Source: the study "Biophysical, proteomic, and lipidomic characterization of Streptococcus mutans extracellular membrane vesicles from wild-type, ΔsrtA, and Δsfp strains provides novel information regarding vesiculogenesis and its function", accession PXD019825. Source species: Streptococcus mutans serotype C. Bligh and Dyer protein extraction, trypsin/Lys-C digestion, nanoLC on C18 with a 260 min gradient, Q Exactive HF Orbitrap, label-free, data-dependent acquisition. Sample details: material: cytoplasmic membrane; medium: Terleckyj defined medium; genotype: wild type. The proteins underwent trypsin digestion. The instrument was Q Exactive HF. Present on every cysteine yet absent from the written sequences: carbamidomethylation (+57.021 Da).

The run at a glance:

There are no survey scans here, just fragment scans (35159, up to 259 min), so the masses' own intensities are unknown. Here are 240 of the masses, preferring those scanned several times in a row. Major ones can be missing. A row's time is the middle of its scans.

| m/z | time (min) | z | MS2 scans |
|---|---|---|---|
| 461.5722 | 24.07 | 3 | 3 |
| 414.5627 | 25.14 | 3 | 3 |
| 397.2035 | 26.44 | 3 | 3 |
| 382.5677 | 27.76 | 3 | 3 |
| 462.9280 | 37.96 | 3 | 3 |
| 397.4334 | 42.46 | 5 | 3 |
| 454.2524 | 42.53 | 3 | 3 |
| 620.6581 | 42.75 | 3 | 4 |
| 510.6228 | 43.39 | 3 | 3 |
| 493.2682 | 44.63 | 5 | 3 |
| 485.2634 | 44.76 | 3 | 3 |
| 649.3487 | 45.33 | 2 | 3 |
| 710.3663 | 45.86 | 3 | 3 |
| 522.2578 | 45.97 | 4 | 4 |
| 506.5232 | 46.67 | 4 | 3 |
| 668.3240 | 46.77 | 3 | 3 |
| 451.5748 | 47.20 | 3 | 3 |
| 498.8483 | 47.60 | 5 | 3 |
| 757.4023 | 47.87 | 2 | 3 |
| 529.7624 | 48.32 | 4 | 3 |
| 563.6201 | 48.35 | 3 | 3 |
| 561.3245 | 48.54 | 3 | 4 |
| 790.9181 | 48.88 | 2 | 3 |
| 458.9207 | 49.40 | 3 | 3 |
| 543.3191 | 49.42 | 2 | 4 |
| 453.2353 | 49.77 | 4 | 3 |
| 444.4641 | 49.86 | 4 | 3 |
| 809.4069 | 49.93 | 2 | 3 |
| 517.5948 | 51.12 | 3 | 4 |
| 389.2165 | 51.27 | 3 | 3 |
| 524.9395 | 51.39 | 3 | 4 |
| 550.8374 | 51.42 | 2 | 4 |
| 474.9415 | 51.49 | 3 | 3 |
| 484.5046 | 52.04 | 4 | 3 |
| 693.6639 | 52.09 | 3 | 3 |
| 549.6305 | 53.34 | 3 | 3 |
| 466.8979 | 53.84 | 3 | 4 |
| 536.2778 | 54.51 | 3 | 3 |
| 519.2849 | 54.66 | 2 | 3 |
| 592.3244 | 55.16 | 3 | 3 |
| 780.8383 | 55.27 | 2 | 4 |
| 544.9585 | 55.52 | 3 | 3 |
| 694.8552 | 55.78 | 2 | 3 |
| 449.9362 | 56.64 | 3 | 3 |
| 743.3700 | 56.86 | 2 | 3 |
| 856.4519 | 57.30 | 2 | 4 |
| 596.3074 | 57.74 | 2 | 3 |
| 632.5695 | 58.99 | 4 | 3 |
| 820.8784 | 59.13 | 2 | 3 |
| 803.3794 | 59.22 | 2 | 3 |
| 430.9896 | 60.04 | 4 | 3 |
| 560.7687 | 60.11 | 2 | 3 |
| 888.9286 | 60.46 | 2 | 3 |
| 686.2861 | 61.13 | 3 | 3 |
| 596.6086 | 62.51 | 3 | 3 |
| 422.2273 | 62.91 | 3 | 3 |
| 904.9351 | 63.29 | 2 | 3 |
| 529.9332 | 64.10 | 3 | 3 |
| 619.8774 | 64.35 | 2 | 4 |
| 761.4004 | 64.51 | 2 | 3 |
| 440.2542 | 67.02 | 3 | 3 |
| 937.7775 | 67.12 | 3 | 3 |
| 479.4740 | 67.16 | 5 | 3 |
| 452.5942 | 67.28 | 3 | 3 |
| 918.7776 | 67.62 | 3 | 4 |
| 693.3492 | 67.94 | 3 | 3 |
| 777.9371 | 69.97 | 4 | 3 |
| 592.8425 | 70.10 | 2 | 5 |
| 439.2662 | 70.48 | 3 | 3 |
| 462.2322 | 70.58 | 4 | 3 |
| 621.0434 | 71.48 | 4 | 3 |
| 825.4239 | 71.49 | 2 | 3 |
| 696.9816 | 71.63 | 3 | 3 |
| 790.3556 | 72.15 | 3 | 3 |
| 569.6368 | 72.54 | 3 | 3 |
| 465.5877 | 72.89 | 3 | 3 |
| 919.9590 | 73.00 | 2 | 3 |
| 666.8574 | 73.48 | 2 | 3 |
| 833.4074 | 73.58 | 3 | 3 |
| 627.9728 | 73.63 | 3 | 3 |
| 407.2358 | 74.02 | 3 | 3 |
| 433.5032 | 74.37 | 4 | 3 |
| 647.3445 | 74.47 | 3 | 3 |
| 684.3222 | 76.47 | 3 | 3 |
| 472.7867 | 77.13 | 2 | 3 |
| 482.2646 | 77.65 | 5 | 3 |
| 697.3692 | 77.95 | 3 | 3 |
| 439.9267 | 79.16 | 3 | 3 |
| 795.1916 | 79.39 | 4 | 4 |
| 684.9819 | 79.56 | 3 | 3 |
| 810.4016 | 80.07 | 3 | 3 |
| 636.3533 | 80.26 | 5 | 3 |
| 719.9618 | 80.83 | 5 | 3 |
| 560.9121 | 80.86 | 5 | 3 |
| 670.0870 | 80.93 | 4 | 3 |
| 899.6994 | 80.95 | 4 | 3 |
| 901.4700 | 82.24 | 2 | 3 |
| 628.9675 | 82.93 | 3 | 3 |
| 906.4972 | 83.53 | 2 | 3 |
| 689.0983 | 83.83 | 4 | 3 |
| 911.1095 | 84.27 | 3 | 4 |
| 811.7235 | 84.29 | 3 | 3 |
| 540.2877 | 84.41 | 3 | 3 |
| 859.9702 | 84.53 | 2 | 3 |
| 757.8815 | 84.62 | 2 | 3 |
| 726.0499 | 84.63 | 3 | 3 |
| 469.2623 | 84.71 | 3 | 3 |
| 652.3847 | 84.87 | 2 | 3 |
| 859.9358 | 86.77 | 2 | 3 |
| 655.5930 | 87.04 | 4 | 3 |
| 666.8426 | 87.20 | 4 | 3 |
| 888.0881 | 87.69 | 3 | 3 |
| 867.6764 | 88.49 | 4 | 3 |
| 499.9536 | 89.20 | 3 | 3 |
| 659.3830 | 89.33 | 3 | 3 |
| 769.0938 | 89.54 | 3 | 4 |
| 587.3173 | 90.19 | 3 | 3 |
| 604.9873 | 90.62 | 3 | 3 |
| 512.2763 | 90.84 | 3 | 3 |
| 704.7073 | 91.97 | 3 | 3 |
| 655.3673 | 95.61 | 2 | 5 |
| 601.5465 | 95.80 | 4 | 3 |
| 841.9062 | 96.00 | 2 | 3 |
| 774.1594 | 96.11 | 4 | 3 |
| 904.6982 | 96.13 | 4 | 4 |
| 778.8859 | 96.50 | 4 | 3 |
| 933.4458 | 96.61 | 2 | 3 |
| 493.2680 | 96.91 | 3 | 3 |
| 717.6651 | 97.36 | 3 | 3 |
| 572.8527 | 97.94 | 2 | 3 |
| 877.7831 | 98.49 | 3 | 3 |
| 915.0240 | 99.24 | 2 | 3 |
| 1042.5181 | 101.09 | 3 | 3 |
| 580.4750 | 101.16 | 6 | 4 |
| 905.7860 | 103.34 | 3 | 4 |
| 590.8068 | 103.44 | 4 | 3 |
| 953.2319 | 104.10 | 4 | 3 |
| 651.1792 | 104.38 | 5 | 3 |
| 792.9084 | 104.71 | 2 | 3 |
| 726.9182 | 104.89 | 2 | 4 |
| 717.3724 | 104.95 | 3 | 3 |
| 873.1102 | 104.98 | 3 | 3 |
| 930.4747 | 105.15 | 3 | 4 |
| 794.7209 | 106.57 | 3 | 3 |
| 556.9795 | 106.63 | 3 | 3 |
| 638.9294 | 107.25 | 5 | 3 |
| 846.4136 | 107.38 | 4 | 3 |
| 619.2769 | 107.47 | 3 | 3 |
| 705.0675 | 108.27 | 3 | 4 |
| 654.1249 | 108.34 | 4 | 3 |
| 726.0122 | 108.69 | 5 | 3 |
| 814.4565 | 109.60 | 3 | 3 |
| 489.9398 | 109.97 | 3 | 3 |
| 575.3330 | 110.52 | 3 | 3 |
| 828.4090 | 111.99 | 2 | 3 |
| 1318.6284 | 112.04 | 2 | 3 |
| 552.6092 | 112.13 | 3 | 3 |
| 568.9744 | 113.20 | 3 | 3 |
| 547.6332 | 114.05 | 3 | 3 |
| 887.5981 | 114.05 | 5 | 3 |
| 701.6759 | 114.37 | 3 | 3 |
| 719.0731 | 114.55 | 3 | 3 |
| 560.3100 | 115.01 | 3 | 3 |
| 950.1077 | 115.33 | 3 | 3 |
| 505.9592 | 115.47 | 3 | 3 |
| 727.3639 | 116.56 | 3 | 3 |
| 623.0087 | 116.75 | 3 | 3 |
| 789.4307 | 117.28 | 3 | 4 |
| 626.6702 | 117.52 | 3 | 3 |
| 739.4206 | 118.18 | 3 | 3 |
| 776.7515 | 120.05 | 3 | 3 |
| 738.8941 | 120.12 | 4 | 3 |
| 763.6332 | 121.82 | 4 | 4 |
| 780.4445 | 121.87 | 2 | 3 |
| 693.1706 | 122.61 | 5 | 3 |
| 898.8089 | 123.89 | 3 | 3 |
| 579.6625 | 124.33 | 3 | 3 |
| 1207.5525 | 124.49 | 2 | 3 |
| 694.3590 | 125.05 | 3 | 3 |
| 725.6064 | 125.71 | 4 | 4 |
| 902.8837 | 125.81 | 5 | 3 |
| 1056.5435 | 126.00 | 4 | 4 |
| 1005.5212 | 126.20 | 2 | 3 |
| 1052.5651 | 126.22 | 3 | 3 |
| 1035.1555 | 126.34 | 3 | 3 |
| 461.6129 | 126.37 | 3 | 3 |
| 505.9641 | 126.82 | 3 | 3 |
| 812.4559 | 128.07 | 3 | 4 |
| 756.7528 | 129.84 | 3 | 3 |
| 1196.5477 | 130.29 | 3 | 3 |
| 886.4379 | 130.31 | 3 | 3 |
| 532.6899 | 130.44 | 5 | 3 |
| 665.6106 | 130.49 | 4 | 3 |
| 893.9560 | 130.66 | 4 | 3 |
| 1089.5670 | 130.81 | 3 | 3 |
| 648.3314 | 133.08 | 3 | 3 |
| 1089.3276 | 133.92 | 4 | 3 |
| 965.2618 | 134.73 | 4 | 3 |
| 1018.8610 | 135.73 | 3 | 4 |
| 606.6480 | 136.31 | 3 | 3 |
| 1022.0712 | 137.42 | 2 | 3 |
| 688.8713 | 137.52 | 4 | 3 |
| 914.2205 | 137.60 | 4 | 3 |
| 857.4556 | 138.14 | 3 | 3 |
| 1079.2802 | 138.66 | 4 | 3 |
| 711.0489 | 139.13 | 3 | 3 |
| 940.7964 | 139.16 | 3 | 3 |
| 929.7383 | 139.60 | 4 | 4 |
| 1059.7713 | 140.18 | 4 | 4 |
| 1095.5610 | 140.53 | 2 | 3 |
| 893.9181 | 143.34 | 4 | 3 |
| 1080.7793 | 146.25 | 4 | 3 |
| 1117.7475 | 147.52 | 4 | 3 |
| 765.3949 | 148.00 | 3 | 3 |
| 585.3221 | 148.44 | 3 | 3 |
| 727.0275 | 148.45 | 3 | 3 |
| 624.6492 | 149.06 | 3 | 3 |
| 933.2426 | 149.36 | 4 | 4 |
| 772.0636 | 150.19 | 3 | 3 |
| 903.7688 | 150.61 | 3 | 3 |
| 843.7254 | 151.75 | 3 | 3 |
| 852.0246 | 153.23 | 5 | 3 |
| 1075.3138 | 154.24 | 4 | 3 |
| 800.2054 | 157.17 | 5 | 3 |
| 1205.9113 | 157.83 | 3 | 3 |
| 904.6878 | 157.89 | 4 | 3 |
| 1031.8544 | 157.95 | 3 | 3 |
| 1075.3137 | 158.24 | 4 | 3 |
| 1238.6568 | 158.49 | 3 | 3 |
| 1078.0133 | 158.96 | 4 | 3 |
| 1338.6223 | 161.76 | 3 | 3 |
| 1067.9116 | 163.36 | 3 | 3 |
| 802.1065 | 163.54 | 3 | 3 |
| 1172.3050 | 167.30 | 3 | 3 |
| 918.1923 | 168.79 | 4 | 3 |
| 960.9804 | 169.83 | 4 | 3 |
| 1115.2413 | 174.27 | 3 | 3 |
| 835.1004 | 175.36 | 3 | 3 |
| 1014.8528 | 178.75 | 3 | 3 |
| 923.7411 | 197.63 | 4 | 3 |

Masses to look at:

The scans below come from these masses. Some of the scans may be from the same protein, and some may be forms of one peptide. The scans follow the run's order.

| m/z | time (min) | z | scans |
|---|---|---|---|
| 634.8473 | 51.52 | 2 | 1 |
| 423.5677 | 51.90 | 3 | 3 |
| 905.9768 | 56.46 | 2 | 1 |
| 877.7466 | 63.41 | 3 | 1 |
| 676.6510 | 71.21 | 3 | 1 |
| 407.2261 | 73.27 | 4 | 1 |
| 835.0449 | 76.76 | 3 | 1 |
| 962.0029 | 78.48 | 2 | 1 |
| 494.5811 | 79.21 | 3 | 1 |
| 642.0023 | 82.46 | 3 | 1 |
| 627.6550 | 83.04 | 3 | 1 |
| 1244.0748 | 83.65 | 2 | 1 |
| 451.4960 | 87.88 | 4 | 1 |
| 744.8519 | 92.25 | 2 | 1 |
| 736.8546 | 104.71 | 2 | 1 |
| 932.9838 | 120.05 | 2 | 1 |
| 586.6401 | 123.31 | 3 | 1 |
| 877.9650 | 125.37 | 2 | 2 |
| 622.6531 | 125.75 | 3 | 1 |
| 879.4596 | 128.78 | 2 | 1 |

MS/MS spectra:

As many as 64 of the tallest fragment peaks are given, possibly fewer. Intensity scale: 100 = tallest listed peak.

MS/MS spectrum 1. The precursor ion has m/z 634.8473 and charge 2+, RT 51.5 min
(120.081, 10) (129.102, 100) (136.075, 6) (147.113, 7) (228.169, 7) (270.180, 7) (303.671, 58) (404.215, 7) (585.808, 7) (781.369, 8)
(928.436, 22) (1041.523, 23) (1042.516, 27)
Proposed sequence: VKLFDVYAGEK [0.99]
Annotated peaks:
147.113 → y1+
404.215 → y4+
781.369 → y7+
928.436 → y8+
1041.523 → y9+
228.169 → b2+
129.102 → y1-H2O+
120.081 → imm F
136.075 → imm Y

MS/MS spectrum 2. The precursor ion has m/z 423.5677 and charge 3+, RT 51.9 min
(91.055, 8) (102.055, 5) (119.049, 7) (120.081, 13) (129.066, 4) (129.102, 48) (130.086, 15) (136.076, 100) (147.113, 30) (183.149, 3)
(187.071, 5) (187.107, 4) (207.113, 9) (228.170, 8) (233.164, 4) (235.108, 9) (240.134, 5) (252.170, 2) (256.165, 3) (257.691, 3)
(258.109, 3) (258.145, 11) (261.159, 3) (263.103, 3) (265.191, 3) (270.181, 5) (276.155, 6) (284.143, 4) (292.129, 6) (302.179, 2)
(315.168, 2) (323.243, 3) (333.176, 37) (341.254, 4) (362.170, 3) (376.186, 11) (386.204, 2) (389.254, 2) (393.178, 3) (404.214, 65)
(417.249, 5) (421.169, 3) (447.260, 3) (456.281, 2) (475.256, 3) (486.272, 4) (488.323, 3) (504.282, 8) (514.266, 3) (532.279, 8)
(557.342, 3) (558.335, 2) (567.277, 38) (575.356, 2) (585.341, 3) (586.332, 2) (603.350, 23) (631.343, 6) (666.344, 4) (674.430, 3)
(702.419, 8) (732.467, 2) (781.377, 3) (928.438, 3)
The same neutral mass as scan 1, in a different charge state and at about the same time. The peaks in common include scan 1's b2+, y1+, y4+, y7+ and y8+.
Proposed sequence: VKLFDVYAGEK [0.99]
Annotated peaks:
147.113 → y1+
276.155 → y2+
333.176 → y3+
404.214 → y4+
567.277 → y5+
284.143 → y5++
666.344 → y6+
781.377 → y7+
928.438 → y8+
228.170 → b2+
341.254 → b3+
488.323 → b4+
603.350 → b5+
302.179 → b5++
702.419 → b6+
129.102 → y1-H2O+
130.086 → y1-NH3+
258.145 → y2-H2O+
315.168 → y3-H2O+
386.204 → y4-H2O+
323.243 → b3-H2O+
585.341 → b5-H2O+
575.356 → a5+
129.066 → internal-AG
187.071 → internal-GE
207.113 → internal-YA-CO
233.164 → internal-LF-CO
235.108 → internal-YA
258.109 → internal-AGE
261.159 → internal-LF
263.103 → internal-FD
292.129 → internal-YAG
362.170 → internal-FDV
376.186 → internal-LFD
389.254 → internal-KLF
421.169 → internal-YAGE
475.256 → internal-LFDV
504.282 → internal-KLFD
102.055 → imm E
120.081 → imm F
136.076 → imm Y

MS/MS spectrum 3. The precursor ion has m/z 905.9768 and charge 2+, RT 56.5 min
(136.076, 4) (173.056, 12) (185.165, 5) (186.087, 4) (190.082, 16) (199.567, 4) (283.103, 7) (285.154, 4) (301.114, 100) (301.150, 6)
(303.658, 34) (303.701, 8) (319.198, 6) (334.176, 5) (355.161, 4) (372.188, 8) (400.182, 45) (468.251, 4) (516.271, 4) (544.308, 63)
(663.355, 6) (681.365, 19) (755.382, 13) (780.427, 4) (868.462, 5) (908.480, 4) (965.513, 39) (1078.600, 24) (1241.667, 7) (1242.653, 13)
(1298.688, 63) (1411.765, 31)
Proposed sequence: DGQVIGYLGQVHPQTAK [0.99]
Annotated peaks:
319.198 → y3+
544.308 → y5+
681.365 → y6+
780.427 → y7+
908.480 → y8+
965.513 → y9+
1078.600 → y10+
1241.667 → y11+
1298.688 → y12+
1411.765 → y13+
173.056 → b2+
301.114 → b3+
400.182 → b4+
663.355 → y6-H2O+
283.103 → b3-H2O+
372.188 → a4+
186.087 → internal-GQ
285.154 → internal-GQV
301.150 → internal-QTA
334.176 → internal-IGY
136.076 → imm Y

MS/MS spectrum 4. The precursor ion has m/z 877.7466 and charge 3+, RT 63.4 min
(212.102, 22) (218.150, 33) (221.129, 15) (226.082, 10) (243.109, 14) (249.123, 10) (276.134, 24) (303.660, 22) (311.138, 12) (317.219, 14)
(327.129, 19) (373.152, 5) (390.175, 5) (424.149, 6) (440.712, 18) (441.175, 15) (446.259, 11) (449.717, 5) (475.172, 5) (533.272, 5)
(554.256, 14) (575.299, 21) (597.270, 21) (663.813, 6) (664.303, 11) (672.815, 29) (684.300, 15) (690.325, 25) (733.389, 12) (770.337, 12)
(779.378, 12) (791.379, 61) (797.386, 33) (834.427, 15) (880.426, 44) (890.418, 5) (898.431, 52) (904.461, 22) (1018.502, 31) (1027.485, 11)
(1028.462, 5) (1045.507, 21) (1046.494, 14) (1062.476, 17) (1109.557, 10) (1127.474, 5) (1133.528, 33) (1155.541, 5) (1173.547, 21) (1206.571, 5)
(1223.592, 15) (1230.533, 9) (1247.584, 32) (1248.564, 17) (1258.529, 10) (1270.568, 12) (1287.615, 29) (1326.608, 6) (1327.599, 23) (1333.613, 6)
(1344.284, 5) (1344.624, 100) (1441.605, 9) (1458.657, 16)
Proposed sequence: KSM(ox)AYSLTFQNPNDNLTDEEVAK [0.99]
Annotated peaks:
218.150 → y2+
317.219 → y3+
446.259 → y4+
575.299 → y5+
690.325 → y6+
791.379 → y7+
904.461 → y8+
1018.502 → y9+
1133.528 → y10+
1247.584 → y11+
1344.624 → y12+
672.815 → y12++
1458.657 → y13+
597.270 → b5+
684.300 → b6+
797.386 → b7+
898.431 → b8+
449.717 → b8++
1045.507 → b9+
1173.547 → b10+
1287.615 → b11+
1230.533 → y11-NH3+
1326.608 → y12-H2O+
1327.599 → y12-NH3+
663.813 → y12-H2O++
664.303 → y12-NH3++
533.272 → b5-CH4SO+
733.389 → b7-CH4SO+
779.378 → b7-H2O+
834.427 → b8-CH4SO+
880.426 → b8-H2O+
440.712 → b8-H2O++
1027.485 → b9-H2O+
1028.462 → b9-NH3+
1109.557 → b10-CH4SO+
1155.541 → b10-H2O+
1270.568 → b11-NH3+
212.102 → internal-NP
221.129 → internal-TF-CO
243.109 → internal-QN
249.123 → internal-TF
276.134 → internal-FQ
327.129 → internal-PND
390.175 → internal-FQN
441.175 → internal-NPND
554.256 → internal-PNDNL

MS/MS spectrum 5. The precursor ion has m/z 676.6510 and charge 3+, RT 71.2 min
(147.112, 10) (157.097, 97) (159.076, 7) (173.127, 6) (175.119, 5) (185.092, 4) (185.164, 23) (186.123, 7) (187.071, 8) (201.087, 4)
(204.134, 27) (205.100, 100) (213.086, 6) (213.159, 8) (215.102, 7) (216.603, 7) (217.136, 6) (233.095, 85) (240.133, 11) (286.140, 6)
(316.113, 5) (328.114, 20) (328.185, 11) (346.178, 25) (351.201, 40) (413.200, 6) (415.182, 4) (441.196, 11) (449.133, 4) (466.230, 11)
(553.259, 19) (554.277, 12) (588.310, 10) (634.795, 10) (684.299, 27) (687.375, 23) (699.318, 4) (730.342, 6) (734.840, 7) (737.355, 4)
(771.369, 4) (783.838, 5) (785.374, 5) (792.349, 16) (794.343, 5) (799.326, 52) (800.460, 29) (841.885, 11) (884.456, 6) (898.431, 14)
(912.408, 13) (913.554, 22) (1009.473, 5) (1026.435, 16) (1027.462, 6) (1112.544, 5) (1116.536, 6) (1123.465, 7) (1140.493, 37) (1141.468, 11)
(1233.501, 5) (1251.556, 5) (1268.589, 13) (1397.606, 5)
Proposed sequence: TMLVDAEKNNIDMSDFGK [0.99]
Annotated peaks:
147.112 → y1+
204.134 → y2+
351.201 → y3+
466.230 → y4+
553.259 → y5+
684.299 → y6+
799.326 → y7+
912.408 → y8+
1140.493 → y10+
1268.589 → y11+
634.795 → y11++
699.318 → y12++
734.840 → y13++
792.349 → y14++
841.885 → y15++
898.431 → y16++
233.095 → b2+
346.178 → b3+
1116.536 → b10+
186.123 → y2-H2O+
1123.465 → y10-NH3+
1251.556 → y11-NH3+
783.838 → y14-NH3++
205.100 → a2+
159.076 → internal-DA-CO
185.164 → internal-LV-CO
187.071 → internal-DA
201.087 → internal-AE
213.159 → internal-LV
215.102 → internal-VD
286.140 → internal-VDA
316.113 → internal-DAE
328.185 → internal-LVD
415.182 → internal-VDAE
449.133 → internal-DMSD
Probable second peptide in the scan: DPDLLIVSQPTR, charge 2, m/z 677.37; its peaks: y1+ 175.119, b2+ 213.086, b3+ 328.114, b4+ 441.196, b5+ 554.277, y5+ 588.310, y6+ 687.375, y7+ 800.460

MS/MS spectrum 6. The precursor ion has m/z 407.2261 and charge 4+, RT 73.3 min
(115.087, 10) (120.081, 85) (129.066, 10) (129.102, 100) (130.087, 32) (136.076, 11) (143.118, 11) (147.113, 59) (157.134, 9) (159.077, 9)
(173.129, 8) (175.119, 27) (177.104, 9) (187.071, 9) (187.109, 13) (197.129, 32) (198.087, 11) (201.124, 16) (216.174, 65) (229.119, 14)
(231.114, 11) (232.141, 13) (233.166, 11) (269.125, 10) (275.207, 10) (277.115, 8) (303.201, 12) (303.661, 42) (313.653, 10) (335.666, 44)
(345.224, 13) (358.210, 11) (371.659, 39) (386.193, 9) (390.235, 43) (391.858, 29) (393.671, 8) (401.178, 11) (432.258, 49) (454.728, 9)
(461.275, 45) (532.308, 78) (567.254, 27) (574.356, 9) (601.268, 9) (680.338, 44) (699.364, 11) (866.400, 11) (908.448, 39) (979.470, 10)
Proposed sequence: VSHQDILDAIAASGVK as its M+2 isotope [0.99]
Annotated peaks:
147.113 → y1+
303.201 → y3+
390.235 → y4+
461.275 → y5+
532.308 → y6+
187.109 → b2+
567.254 → b5+
680.338 → b6+
908.448 → b8+
454.728 → b8++
129.102 → y1-H2O+
130.087 → y1-NH3+

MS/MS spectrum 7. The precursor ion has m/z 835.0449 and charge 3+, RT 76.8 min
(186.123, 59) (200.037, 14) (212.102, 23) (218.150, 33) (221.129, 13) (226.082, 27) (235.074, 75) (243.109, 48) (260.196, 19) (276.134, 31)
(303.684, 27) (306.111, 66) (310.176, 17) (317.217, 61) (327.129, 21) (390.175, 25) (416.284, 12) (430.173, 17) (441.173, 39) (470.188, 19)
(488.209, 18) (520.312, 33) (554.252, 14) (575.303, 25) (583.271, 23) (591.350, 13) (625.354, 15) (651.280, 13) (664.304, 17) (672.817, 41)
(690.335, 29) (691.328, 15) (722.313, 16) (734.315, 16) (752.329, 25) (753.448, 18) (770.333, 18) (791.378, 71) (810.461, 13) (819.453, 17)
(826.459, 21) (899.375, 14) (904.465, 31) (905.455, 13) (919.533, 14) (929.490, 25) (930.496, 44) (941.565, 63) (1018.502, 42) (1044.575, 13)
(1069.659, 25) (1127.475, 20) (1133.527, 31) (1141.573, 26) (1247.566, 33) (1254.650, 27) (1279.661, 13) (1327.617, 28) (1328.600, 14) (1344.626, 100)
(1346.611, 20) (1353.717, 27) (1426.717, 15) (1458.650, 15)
Compared with scan 4, the neutral mass is about 128.11 Da lighter. Shared peaks include that scan's y6+, y7+, y8+, y9+, y10+, y11+, y12+ and y12++. Shifted by that mass: that scan's b8+ to 770.333 (b7+ here).
Proposed sequence: SM(ox)AYSLTFQNPNDNLTDEEVAK [0.99]
Annotated peaks:
218.150 → y2+
317.217 → y3+
575.303 → y5+
690.335 → y6+
791.378 → y7+
904.465 → y8+
1018.502 → y9+
1133.527 → y10+
1247.566 → y11+
1344.626 → y12+
672.817 → y12++
235.074 → b2+
306.111 → b3+
770.333 → b7+
664.304 → y12-NH3++
651.280 → b6-H2O+
752.329 → b7-H2O+
212.102 → internal-NP
243.109 → internal-QN
276.134 → internal-FQ
327.129 → internal-PND
390.175 → internal-FQN
441.173 → internal-NPND
554.252 → internal-PNDNL
Probable second peptide in the scan: EGAETLKPSLDLVGKI, charge 2, m/z 835.47; its peaks: y2+ 260.196, y4+ 416.284, y9+ 941.565, y10+ 1069.659, b11+ 1141.573, b12+ 1254.650, b13+ 1353.717

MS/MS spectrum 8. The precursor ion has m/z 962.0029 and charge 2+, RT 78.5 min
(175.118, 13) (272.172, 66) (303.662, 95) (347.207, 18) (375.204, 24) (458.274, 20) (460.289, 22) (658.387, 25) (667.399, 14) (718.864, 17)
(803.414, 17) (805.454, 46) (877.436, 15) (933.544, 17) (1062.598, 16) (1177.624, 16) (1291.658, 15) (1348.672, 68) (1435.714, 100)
Proposed sequence: LGFGLSGNDEKFTVSVPR [0.99]
Annotated peaks:
175.118 → y1+
272.172 → y2+
458.274 → y4+
658.387 → y6+
805.454 → y7+
933.544 → y8+
1062.598 → y9+
1177.624 → y10+
1291.658 → y11+
1348.672 → y12+
1435.714 → y13+
803.414 → y15++
375.204 → b4+
347.207 → a4+

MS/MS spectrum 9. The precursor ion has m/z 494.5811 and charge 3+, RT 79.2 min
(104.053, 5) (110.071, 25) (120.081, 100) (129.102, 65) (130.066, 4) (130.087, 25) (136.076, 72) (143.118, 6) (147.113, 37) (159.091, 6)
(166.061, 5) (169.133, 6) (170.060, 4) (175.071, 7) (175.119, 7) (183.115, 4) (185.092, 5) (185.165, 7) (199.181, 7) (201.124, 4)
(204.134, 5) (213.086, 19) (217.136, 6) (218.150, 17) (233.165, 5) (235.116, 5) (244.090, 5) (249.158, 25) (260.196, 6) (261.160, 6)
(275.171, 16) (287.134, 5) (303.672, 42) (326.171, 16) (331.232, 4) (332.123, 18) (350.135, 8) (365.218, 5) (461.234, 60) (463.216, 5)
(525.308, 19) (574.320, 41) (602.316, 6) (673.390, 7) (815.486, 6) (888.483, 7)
Proposed sequence: DSFIMSGAVIGEGAK [0.99]
Annotated peaks:
147.113 → y1+
218.150 → y2+
275.171 → y3+
461.234 → y5+
574.320 → y6+
673.390 → y7+
888.483 → y10+
350.135 → b3+
463.216 → b4+
129.102 → y1-H2O+
130.087 → y1-NH3+
201.124 → y2-NH3+
332.123 → b3-H2O+
175.071 → a2+
233.165 → internal-FI-CO
261.160 → internal-FI
104.053 → imm M
120.081 → imm F

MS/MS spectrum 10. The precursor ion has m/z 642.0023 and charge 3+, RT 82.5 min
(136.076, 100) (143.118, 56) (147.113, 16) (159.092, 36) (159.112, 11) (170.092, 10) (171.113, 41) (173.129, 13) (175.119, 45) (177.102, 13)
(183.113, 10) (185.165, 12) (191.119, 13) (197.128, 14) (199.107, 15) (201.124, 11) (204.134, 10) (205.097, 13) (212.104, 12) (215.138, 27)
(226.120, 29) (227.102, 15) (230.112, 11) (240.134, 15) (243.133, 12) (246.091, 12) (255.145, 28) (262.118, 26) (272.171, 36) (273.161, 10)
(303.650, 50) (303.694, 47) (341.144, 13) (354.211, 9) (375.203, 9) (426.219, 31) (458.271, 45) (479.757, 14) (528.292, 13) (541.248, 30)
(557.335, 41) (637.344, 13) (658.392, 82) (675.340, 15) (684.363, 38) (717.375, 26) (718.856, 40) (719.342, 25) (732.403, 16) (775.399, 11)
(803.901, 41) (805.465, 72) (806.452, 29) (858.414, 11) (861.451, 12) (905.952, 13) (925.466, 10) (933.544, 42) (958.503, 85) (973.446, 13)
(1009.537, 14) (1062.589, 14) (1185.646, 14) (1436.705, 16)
Against scan 8, the neutral mass is about 0.99 Da heavier. Shared peaks include that scan's b4+, y1+, y2+, y4+, y6+, y7+, y8+ and y9+. Moved by the same mass, divided by the ion's charge: scan 8's y13+ to 1436.705, y15++ to 803.901.
Proposed sequence: LGFGLSGN(deam)DEKFTVSVPR [0.95]
Annotated peaks:
175.119 → y1+
272.171 → y2+
458.271 → y4+
557.335 → y5+
658.392 → y6+
805.465 → y7+
933.544 → y8+
1062.589 → y9+
675.340 → y12++
1436.705 → y13+
718.856 → y13++
775.399 → y14++
803.901 → y15++
905.952 → y17++
171.113 → b2+
375.203 → b4+
255.145 → y2-NH3+
354.211 → y3-NH3+
143.118 → a2+
173.129 → internal-LS-CO
177.102 → internal-GF-CO
183.113 → internal-LS-H2O
197.128 → internal-VP
201.124 → internal-LS
205.097 → internal-GF
262.118 → internal-GFG

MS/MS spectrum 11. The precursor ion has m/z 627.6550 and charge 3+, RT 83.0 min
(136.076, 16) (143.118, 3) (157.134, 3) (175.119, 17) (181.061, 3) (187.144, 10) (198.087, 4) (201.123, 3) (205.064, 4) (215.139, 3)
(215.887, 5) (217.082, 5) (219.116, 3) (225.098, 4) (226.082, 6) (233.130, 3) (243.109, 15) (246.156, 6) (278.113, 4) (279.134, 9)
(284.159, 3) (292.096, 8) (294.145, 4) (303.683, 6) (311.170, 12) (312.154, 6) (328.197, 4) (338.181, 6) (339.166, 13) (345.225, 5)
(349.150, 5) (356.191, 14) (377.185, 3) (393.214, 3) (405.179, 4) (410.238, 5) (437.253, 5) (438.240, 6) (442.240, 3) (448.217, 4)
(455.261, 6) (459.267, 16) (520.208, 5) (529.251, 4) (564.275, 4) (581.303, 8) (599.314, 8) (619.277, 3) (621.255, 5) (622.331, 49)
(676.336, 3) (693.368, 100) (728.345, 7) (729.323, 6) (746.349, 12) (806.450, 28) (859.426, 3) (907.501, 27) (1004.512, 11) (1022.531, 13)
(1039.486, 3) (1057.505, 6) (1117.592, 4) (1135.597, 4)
Proposed sequence: QNIVSGM(ox)LDTIAYNVAR [0.99]
Annotated peaks:
175.119 → y1+
246.156 → y2+
345.225 → y3+
459.267 → y4+
622.331 → y5+
693.368 → y6+
806.450 → y7+
907.501 → y8+
1022.531 → y9+
243.109 → b2+
356.191 → b3+
455.261 → b4+
599.314 → b6+
746.349 → b7+
859.426 → b8+
442.240 → y4-NH3+
676.336 → y6-NH3+
1004.512 → y9-H2O+
1117.592 → y10-H2O+
225.098 → b2-H2O+
226.082 → b2-NH3+
338.181 → b3-H2O+
339.166 → b3-NH3+
437.253 → b4-H2O+
438.240 → b4-NH3+
581.303 → b6-H2O+
728.345 → b7-H2O+
729.323 → b7-NH3+
1057.505 → b10-H2O+
328.197 → a3+
187.144 → internal-TI-CO
205.064 → internal-GM(ox)
215.139 → internal-TI
217.082 → internal-DT
278.113 → internal-YN
292.096 → internal-SGM(ox)
349.150 → internal-AYN
405.179 → internal-SGM(ox)L
448.217 → internal-AYNV
136.076 → imm Y

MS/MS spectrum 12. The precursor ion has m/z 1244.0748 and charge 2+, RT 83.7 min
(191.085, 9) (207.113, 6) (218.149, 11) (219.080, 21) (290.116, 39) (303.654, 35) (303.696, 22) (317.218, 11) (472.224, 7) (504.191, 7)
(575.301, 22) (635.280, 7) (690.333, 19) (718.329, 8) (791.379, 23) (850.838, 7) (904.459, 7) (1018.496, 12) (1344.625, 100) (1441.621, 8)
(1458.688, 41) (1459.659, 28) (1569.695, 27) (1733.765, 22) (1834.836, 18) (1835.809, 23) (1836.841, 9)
Compared with scan 7, the neutral mass is about 15.98 Da lighter. Recurring here: that scan's y2+, y3+, y5+, y6+, y7+, y8+, y9+ and y12+.
Proposed sequence: SMAYSLTFQNPNDNLTDEEVAK [0.99]
Annotated peaks:
218.149 → y2+
317.218 → y3+
575.301 → y5+
690.333 → y6+
791.379 → y7+
904.459 → y8+
1018.496 → y9+
1344.625 → y12+
1458.688 → y13+
1733.765 → y15+
1834.836 → y16+
219.080 → b2+
290.116 → b3+
1441.621 → y13-NH3+
1569.695 → y14-NH3+
635.280 → b6-H2O+
191.085 → a2+

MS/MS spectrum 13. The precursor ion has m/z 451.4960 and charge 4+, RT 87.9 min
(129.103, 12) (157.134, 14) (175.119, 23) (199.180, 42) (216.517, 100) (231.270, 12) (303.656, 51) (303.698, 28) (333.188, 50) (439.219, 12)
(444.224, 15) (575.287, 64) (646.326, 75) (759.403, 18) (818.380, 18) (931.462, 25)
Proposed sequence: MKNEMLALILAGGQGTR [0.90]
Annotated peaks:
175.119 → y1+
333.188 → y3+
575.287 → y6+
646.326 → y7+
759.403 → y8+
818.380 → b7+
931.462 → b8+
444.224 → y4-NH3+

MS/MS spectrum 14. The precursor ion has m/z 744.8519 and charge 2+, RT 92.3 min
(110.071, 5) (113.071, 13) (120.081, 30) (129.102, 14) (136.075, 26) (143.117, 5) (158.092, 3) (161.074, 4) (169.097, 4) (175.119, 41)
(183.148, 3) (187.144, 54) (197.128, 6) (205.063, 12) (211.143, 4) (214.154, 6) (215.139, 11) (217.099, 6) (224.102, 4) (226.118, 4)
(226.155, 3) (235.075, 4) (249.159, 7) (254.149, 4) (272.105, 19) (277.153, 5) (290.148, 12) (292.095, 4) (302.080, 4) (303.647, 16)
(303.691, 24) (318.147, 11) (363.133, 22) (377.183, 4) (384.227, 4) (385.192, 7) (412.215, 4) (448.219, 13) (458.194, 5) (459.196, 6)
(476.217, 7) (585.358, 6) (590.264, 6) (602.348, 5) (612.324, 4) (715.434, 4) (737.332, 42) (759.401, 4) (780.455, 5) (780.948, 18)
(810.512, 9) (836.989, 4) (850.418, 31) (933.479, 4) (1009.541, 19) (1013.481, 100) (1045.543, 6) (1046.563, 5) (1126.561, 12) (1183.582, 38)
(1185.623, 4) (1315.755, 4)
Proposed sequence: ASM(ox)GIYIFNWDR [0.99]
Annotated peaks:
175.119 → y1+
290.148 → y2+
590.264 → y4+
737.332 → y5+
850.418 → y6+
1126.561 → y8+
1183.582 → y9+
363.133 → b4+
476.217 → b5+
1013.481 → b9+
158.092 → y1-NH3+
459.196 → y3-NH3+
412.215 → b5-CH4SO+
448.219 → a5+
205.063 → internal-M(ox)G
235.075 → internal-SM(ox)
249.159 → internal-IY-CO
277.153 → internal-IY
292.095 → internal-SM(ox)G
318.147 → internal-M(ox)GI
120.081 → imm F
136.075 → imm Y

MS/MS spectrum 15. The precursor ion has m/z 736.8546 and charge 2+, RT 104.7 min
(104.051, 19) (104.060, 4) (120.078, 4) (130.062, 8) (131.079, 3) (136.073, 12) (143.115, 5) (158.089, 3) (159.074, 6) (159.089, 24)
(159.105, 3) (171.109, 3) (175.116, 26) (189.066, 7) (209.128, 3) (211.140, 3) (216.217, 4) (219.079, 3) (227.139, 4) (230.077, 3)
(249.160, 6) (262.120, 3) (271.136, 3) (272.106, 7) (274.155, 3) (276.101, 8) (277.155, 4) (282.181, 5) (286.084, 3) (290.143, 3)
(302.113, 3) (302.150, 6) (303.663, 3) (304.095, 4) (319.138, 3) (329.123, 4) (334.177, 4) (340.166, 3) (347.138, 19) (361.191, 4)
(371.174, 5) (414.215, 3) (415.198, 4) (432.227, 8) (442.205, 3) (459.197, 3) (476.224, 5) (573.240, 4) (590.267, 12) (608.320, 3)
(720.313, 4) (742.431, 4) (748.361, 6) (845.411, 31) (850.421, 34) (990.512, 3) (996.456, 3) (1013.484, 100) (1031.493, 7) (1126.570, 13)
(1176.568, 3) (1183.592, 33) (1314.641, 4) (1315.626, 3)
Compared with scan 14, this peptide measures about 15.99 Da lighter. The peaks in common include that scan's y1+, y2+, y4+, y6+, y8+ and y9+. Shifted by that mass: scan 14's b4+ to 347.138.
Proposed sequence: ASMGIYIFNWDR [0.99]
Annotated peaks:
175.116 → y1+
290.143 → y2+
476.224 → y3+
590.267 → y4+
850.421 → y6+
1013.484 → y7+
1126.570 → y8+
1183.592 → y9+
1314.641 → y10+
159.074 → b2+
347.138 → b4+
158.089 → y1-NH3+
459.197 → y3-NH3+
573.240 → y4-NH3+
720.313 → y5-NH3+
996.456 → y7-NH3+
272.106 → b3-H2O+
329.123 → b4-H2O+
442.205 → b5-H2O+
262.120 → a3+
219.079 → internal-SM
249.160 → internal-IY-CO
276.101 → internal-SMG
277.155 → internal-IY
302.113 → internal-WD
334.177 → internal-GIY
104.051 → imm M
120.078 → imm F
136.073 → imm Y

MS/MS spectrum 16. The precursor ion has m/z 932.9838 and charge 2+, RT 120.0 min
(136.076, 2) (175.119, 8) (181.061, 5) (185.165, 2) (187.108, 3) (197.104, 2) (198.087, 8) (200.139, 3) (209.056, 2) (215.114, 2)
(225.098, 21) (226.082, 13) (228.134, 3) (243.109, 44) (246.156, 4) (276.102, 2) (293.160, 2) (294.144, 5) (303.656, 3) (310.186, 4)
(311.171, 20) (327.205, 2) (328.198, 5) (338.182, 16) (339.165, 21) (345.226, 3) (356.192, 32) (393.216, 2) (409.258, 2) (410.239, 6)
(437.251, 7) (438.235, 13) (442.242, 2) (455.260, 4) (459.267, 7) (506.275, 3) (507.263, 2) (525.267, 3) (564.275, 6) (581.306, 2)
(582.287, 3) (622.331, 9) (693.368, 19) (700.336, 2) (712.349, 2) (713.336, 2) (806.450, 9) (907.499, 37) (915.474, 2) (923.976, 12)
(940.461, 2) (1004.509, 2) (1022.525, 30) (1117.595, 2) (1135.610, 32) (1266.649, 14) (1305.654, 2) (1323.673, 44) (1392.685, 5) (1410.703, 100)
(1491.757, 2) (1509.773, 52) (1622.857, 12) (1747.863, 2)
Compared with scan 11, the neutral mass is about 15.99 Da lighter. Recurring here: scan 11's y2+, y3+, y4+, y5+, y6+, y7+, y8+ and y9+.
Proposed sequence: QNIVSGMLDTIAYNVAR [0.99]
Annotated peaks:
175.119 → y1+
246.156 → y2+
345.226 → y3+
459.267 → y4+
622.331 → y5+
693.368 → y6+
806.450 → y7+
907.499 → y8+
1022.525 → y9+
1135.610 → y10+
1266.649 → y11+
1323.673 → y12+
1410.703 → y13+
1509.773 → y14+
1622.857 → y15+
243.109 → b2+
356.192 → b3+
455.260 → b4+
442.242 → y4-NH3+
1004.509 → y9-H2O+
1117.595 → y10-H2O+
1305.654 → y12-H2O+
1392.685 → y13-H2O+
1491.757 → y14-H2O+
225.098 → b2-H2O+
226.082 → b2-NH3+
338.182 → b3-H2O+
339.165 → b3-NH3+
437.251 → b4-H2O+
438.235 → b4-NH3+
525.267 → b5-NH3+
581.306 → b6-H2O+
582.287 → b6-NH3+
712.349 → b7-H2O+
940.461 → b9-H2O+
215.114 → a2+
328.198 → a3+
923.976 → precursor-H2O++
187.108 → internal-VS
200.139 → internal-NI-CO
228.134 → internal-NI
276.102 → internal-SGM
327.205 → internal-NIV
136.076 → imm Y

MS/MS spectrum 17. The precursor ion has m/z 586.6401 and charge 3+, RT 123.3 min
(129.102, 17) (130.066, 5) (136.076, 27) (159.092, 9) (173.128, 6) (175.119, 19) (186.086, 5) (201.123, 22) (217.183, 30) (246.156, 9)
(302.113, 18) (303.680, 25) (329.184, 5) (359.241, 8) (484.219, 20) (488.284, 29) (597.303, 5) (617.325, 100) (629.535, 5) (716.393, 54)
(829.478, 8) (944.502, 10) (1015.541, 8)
Proposed sequence: WDISIQADLVEEIAR [0.99]
Annotated peaks:
175.119 → y1+
246.156 → y2+
359.241 → y3+
488.284 → y4+
617.325 → y5+
716.393 → y6+
829.478 → y7+
944.502 → y8+
1015.541 → y9+
302.113 → b2+
484.219 → b4-H2O+
597.303 → b5-H2O+
173.128 → internal-IS-CO
201.123 → internal-IS
329.184 → internal-SIQ
159.092 → imm W

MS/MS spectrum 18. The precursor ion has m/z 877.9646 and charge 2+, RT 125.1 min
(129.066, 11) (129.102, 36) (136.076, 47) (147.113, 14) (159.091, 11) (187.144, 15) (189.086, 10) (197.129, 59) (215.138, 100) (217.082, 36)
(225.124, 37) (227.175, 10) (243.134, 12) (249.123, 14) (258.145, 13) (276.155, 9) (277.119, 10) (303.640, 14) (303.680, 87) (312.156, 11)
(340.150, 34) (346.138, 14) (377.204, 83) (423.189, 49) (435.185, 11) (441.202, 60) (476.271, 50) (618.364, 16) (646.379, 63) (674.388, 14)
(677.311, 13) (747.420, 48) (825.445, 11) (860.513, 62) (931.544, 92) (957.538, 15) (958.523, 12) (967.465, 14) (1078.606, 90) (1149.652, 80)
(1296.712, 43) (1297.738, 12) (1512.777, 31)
Proposed sequence: EIDTFAFALTGLVTEK [0.99]
Annotated peaks:
147.113 → y1+
276.155 → y2+
377.204 → y3+
476.271 → y4+
646.379 → y6+
747.420 → y7+
860.513 → y8+
931.544 → y9+
1078.606 → y10+
1149.652 → y11+
1296.712 → y12+
1512.777 → y14+
243.134 → b2+
677.311 → b6+
129.102 → y1-H2O+
258.145 → y2-H2O+
225.124 → b2-H2O+
340.150 → b3-H2O+
441.202 → b4-H2O+
215.138 → a2+
189.086 → internal-DT-CO
217.082 → internal-DT
249.123 → internal-TF
435.185 → internal-DTFA

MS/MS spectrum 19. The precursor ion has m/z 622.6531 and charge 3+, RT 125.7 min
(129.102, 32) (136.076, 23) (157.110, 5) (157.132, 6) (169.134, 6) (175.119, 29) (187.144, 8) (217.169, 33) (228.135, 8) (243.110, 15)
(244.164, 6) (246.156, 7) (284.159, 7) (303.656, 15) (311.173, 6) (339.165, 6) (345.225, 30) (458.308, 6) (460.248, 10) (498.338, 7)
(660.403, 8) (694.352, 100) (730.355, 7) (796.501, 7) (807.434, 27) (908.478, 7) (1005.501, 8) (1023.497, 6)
Relative to scan 16, this peptide measures about 0.98 Da heavier. Recurring here: scan 16's b2+, y1+, y2+ and y3+. Shifted by that mass: scan 16's y4+ to 460.248, y6+ to 694.352, y7+ to 807.434, y8+ to 908.478, y9+ to 1023.497.
Proposed sequence: QNIVSGMLDTIAYN(deam)VAR [0.99]
Annotated peaks:
175.119 → y1+
246.156 → y2+
345.225 → y3+
460.248 → y4+
694.352 → y6+
807.434 → y7+
908.478 → y8+
1023.497 → y9+
243.110 → b2+
730.355 → b7+
157.110 → y1-H2O+
1005.501 → y9-H2O+
339.165 → b3-NH3+
228.135 → internal-NI
136.076 → imm Y

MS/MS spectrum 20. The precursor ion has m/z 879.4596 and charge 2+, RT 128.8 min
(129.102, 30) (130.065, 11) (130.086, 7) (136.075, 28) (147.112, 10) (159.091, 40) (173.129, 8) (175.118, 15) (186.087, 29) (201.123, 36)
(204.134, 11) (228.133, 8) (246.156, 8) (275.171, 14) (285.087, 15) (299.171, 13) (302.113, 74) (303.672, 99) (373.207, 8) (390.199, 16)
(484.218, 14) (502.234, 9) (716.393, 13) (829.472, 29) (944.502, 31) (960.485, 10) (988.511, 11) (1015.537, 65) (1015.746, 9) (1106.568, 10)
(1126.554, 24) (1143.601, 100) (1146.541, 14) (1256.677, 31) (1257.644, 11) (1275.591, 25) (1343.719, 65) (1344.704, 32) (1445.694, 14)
The same neutral mass as scan 17, at another charge, but 5 min later. The peaks in common include that scan's b2+, y1+, y2+, y6+, y7+, y8+ and y9+.
Proposed sequence: WDISIQADLVEEIAR [0.99]
Annotated peaks:
175.118 → y1+
246.156 → y2+
716.393 → y6+
829.472 → y7+
944.502 → y8+
1015.537 → y9+
1143.601 → y10+
1256.677 → y11+
1343.719 → y12+
302.113 → b2+
502.234 → b4+
484.218 → b4-H2O+
173.129 → internal-IS-CO
201.123 → internal-IS
159.091 → imm W

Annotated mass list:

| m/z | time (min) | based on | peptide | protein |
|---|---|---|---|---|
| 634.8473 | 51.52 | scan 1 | VKLFDVYAGEK | pheT |
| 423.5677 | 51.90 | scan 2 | VKLFDVYAGEK | pheT |
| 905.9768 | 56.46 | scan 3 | DGQVIGYLGQVHPQTAK | pheT |
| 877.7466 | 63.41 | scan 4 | KSM(ox)AYSLTFQNPNDNLTDEEVAK | pheT |
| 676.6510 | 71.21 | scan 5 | TMLVDAEKNNIDMSDFGK | glgC |
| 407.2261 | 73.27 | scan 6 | VSHQDILDAIAASGVK as its M+2 isotope | pheT |
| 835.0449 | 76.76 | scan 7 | SM(ox)AYSLTFQNPNDNLTDEEVAK | pheT |
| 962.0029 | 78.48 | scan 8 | LGFGLSGNDEKFTVSVPR | pheT |
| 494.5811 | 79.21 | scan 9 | DSFIMSGAVIGEGAK | glgC |
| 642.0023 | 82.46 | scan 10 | LGFGLSGN(deam)DEKFTVSVPR | pheT |
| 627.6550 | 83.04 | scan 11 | QNIVSGM(ox)LDTIAYNVAR | pheT |
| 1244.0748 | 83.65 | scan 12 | SMAYSLTFQNPNDNLTDEEVAK | pheT |
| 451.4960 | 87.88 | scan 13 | MKNEMLALILAGGQGTR | glgC |
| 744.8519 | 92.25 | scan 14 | ASM(ox)GIYIFNWDR | glgC |
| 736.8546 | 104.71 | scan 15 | ASMGIYIFNWDR | glgC |
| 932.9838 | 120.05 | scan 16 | QNIVSGMLDTIAYNVAR | pheT |
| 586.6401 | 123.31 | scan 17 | WDISIQADLVEEIAR | pheT |
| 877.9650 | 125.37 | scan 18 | EIDTFAFALTGLVTEK | pheT |
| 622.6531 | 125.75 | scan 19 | QNIVSGMLDTIAYN(deam)VAR | pheT |
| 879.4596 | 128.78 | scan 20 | WDISIQADLVEEIAR | pheT |

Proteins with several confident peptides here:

- Scans 1, 2, 3, 4, 6, 7, 8, 10, 11, 12, 16, 17, 18, 19 and 20: 9 peptides of Phenylalanine--tRNA ligase beta subunit (pheT, Q8CWX2). These scans cover residues 438-455, 458-472, 552-568, 595-610, 661-677, 725-740, 745-755 and 761-783 of its 801 residues.
- Scans 5, 9, 13, 14 and 15: 4 peptides of Glucose-1-phosphate adenylyltransferase (glgC, Q8DT53). These scans cover residues 1-17, 189-200, 203-220 and 326-340 of its 379 residues.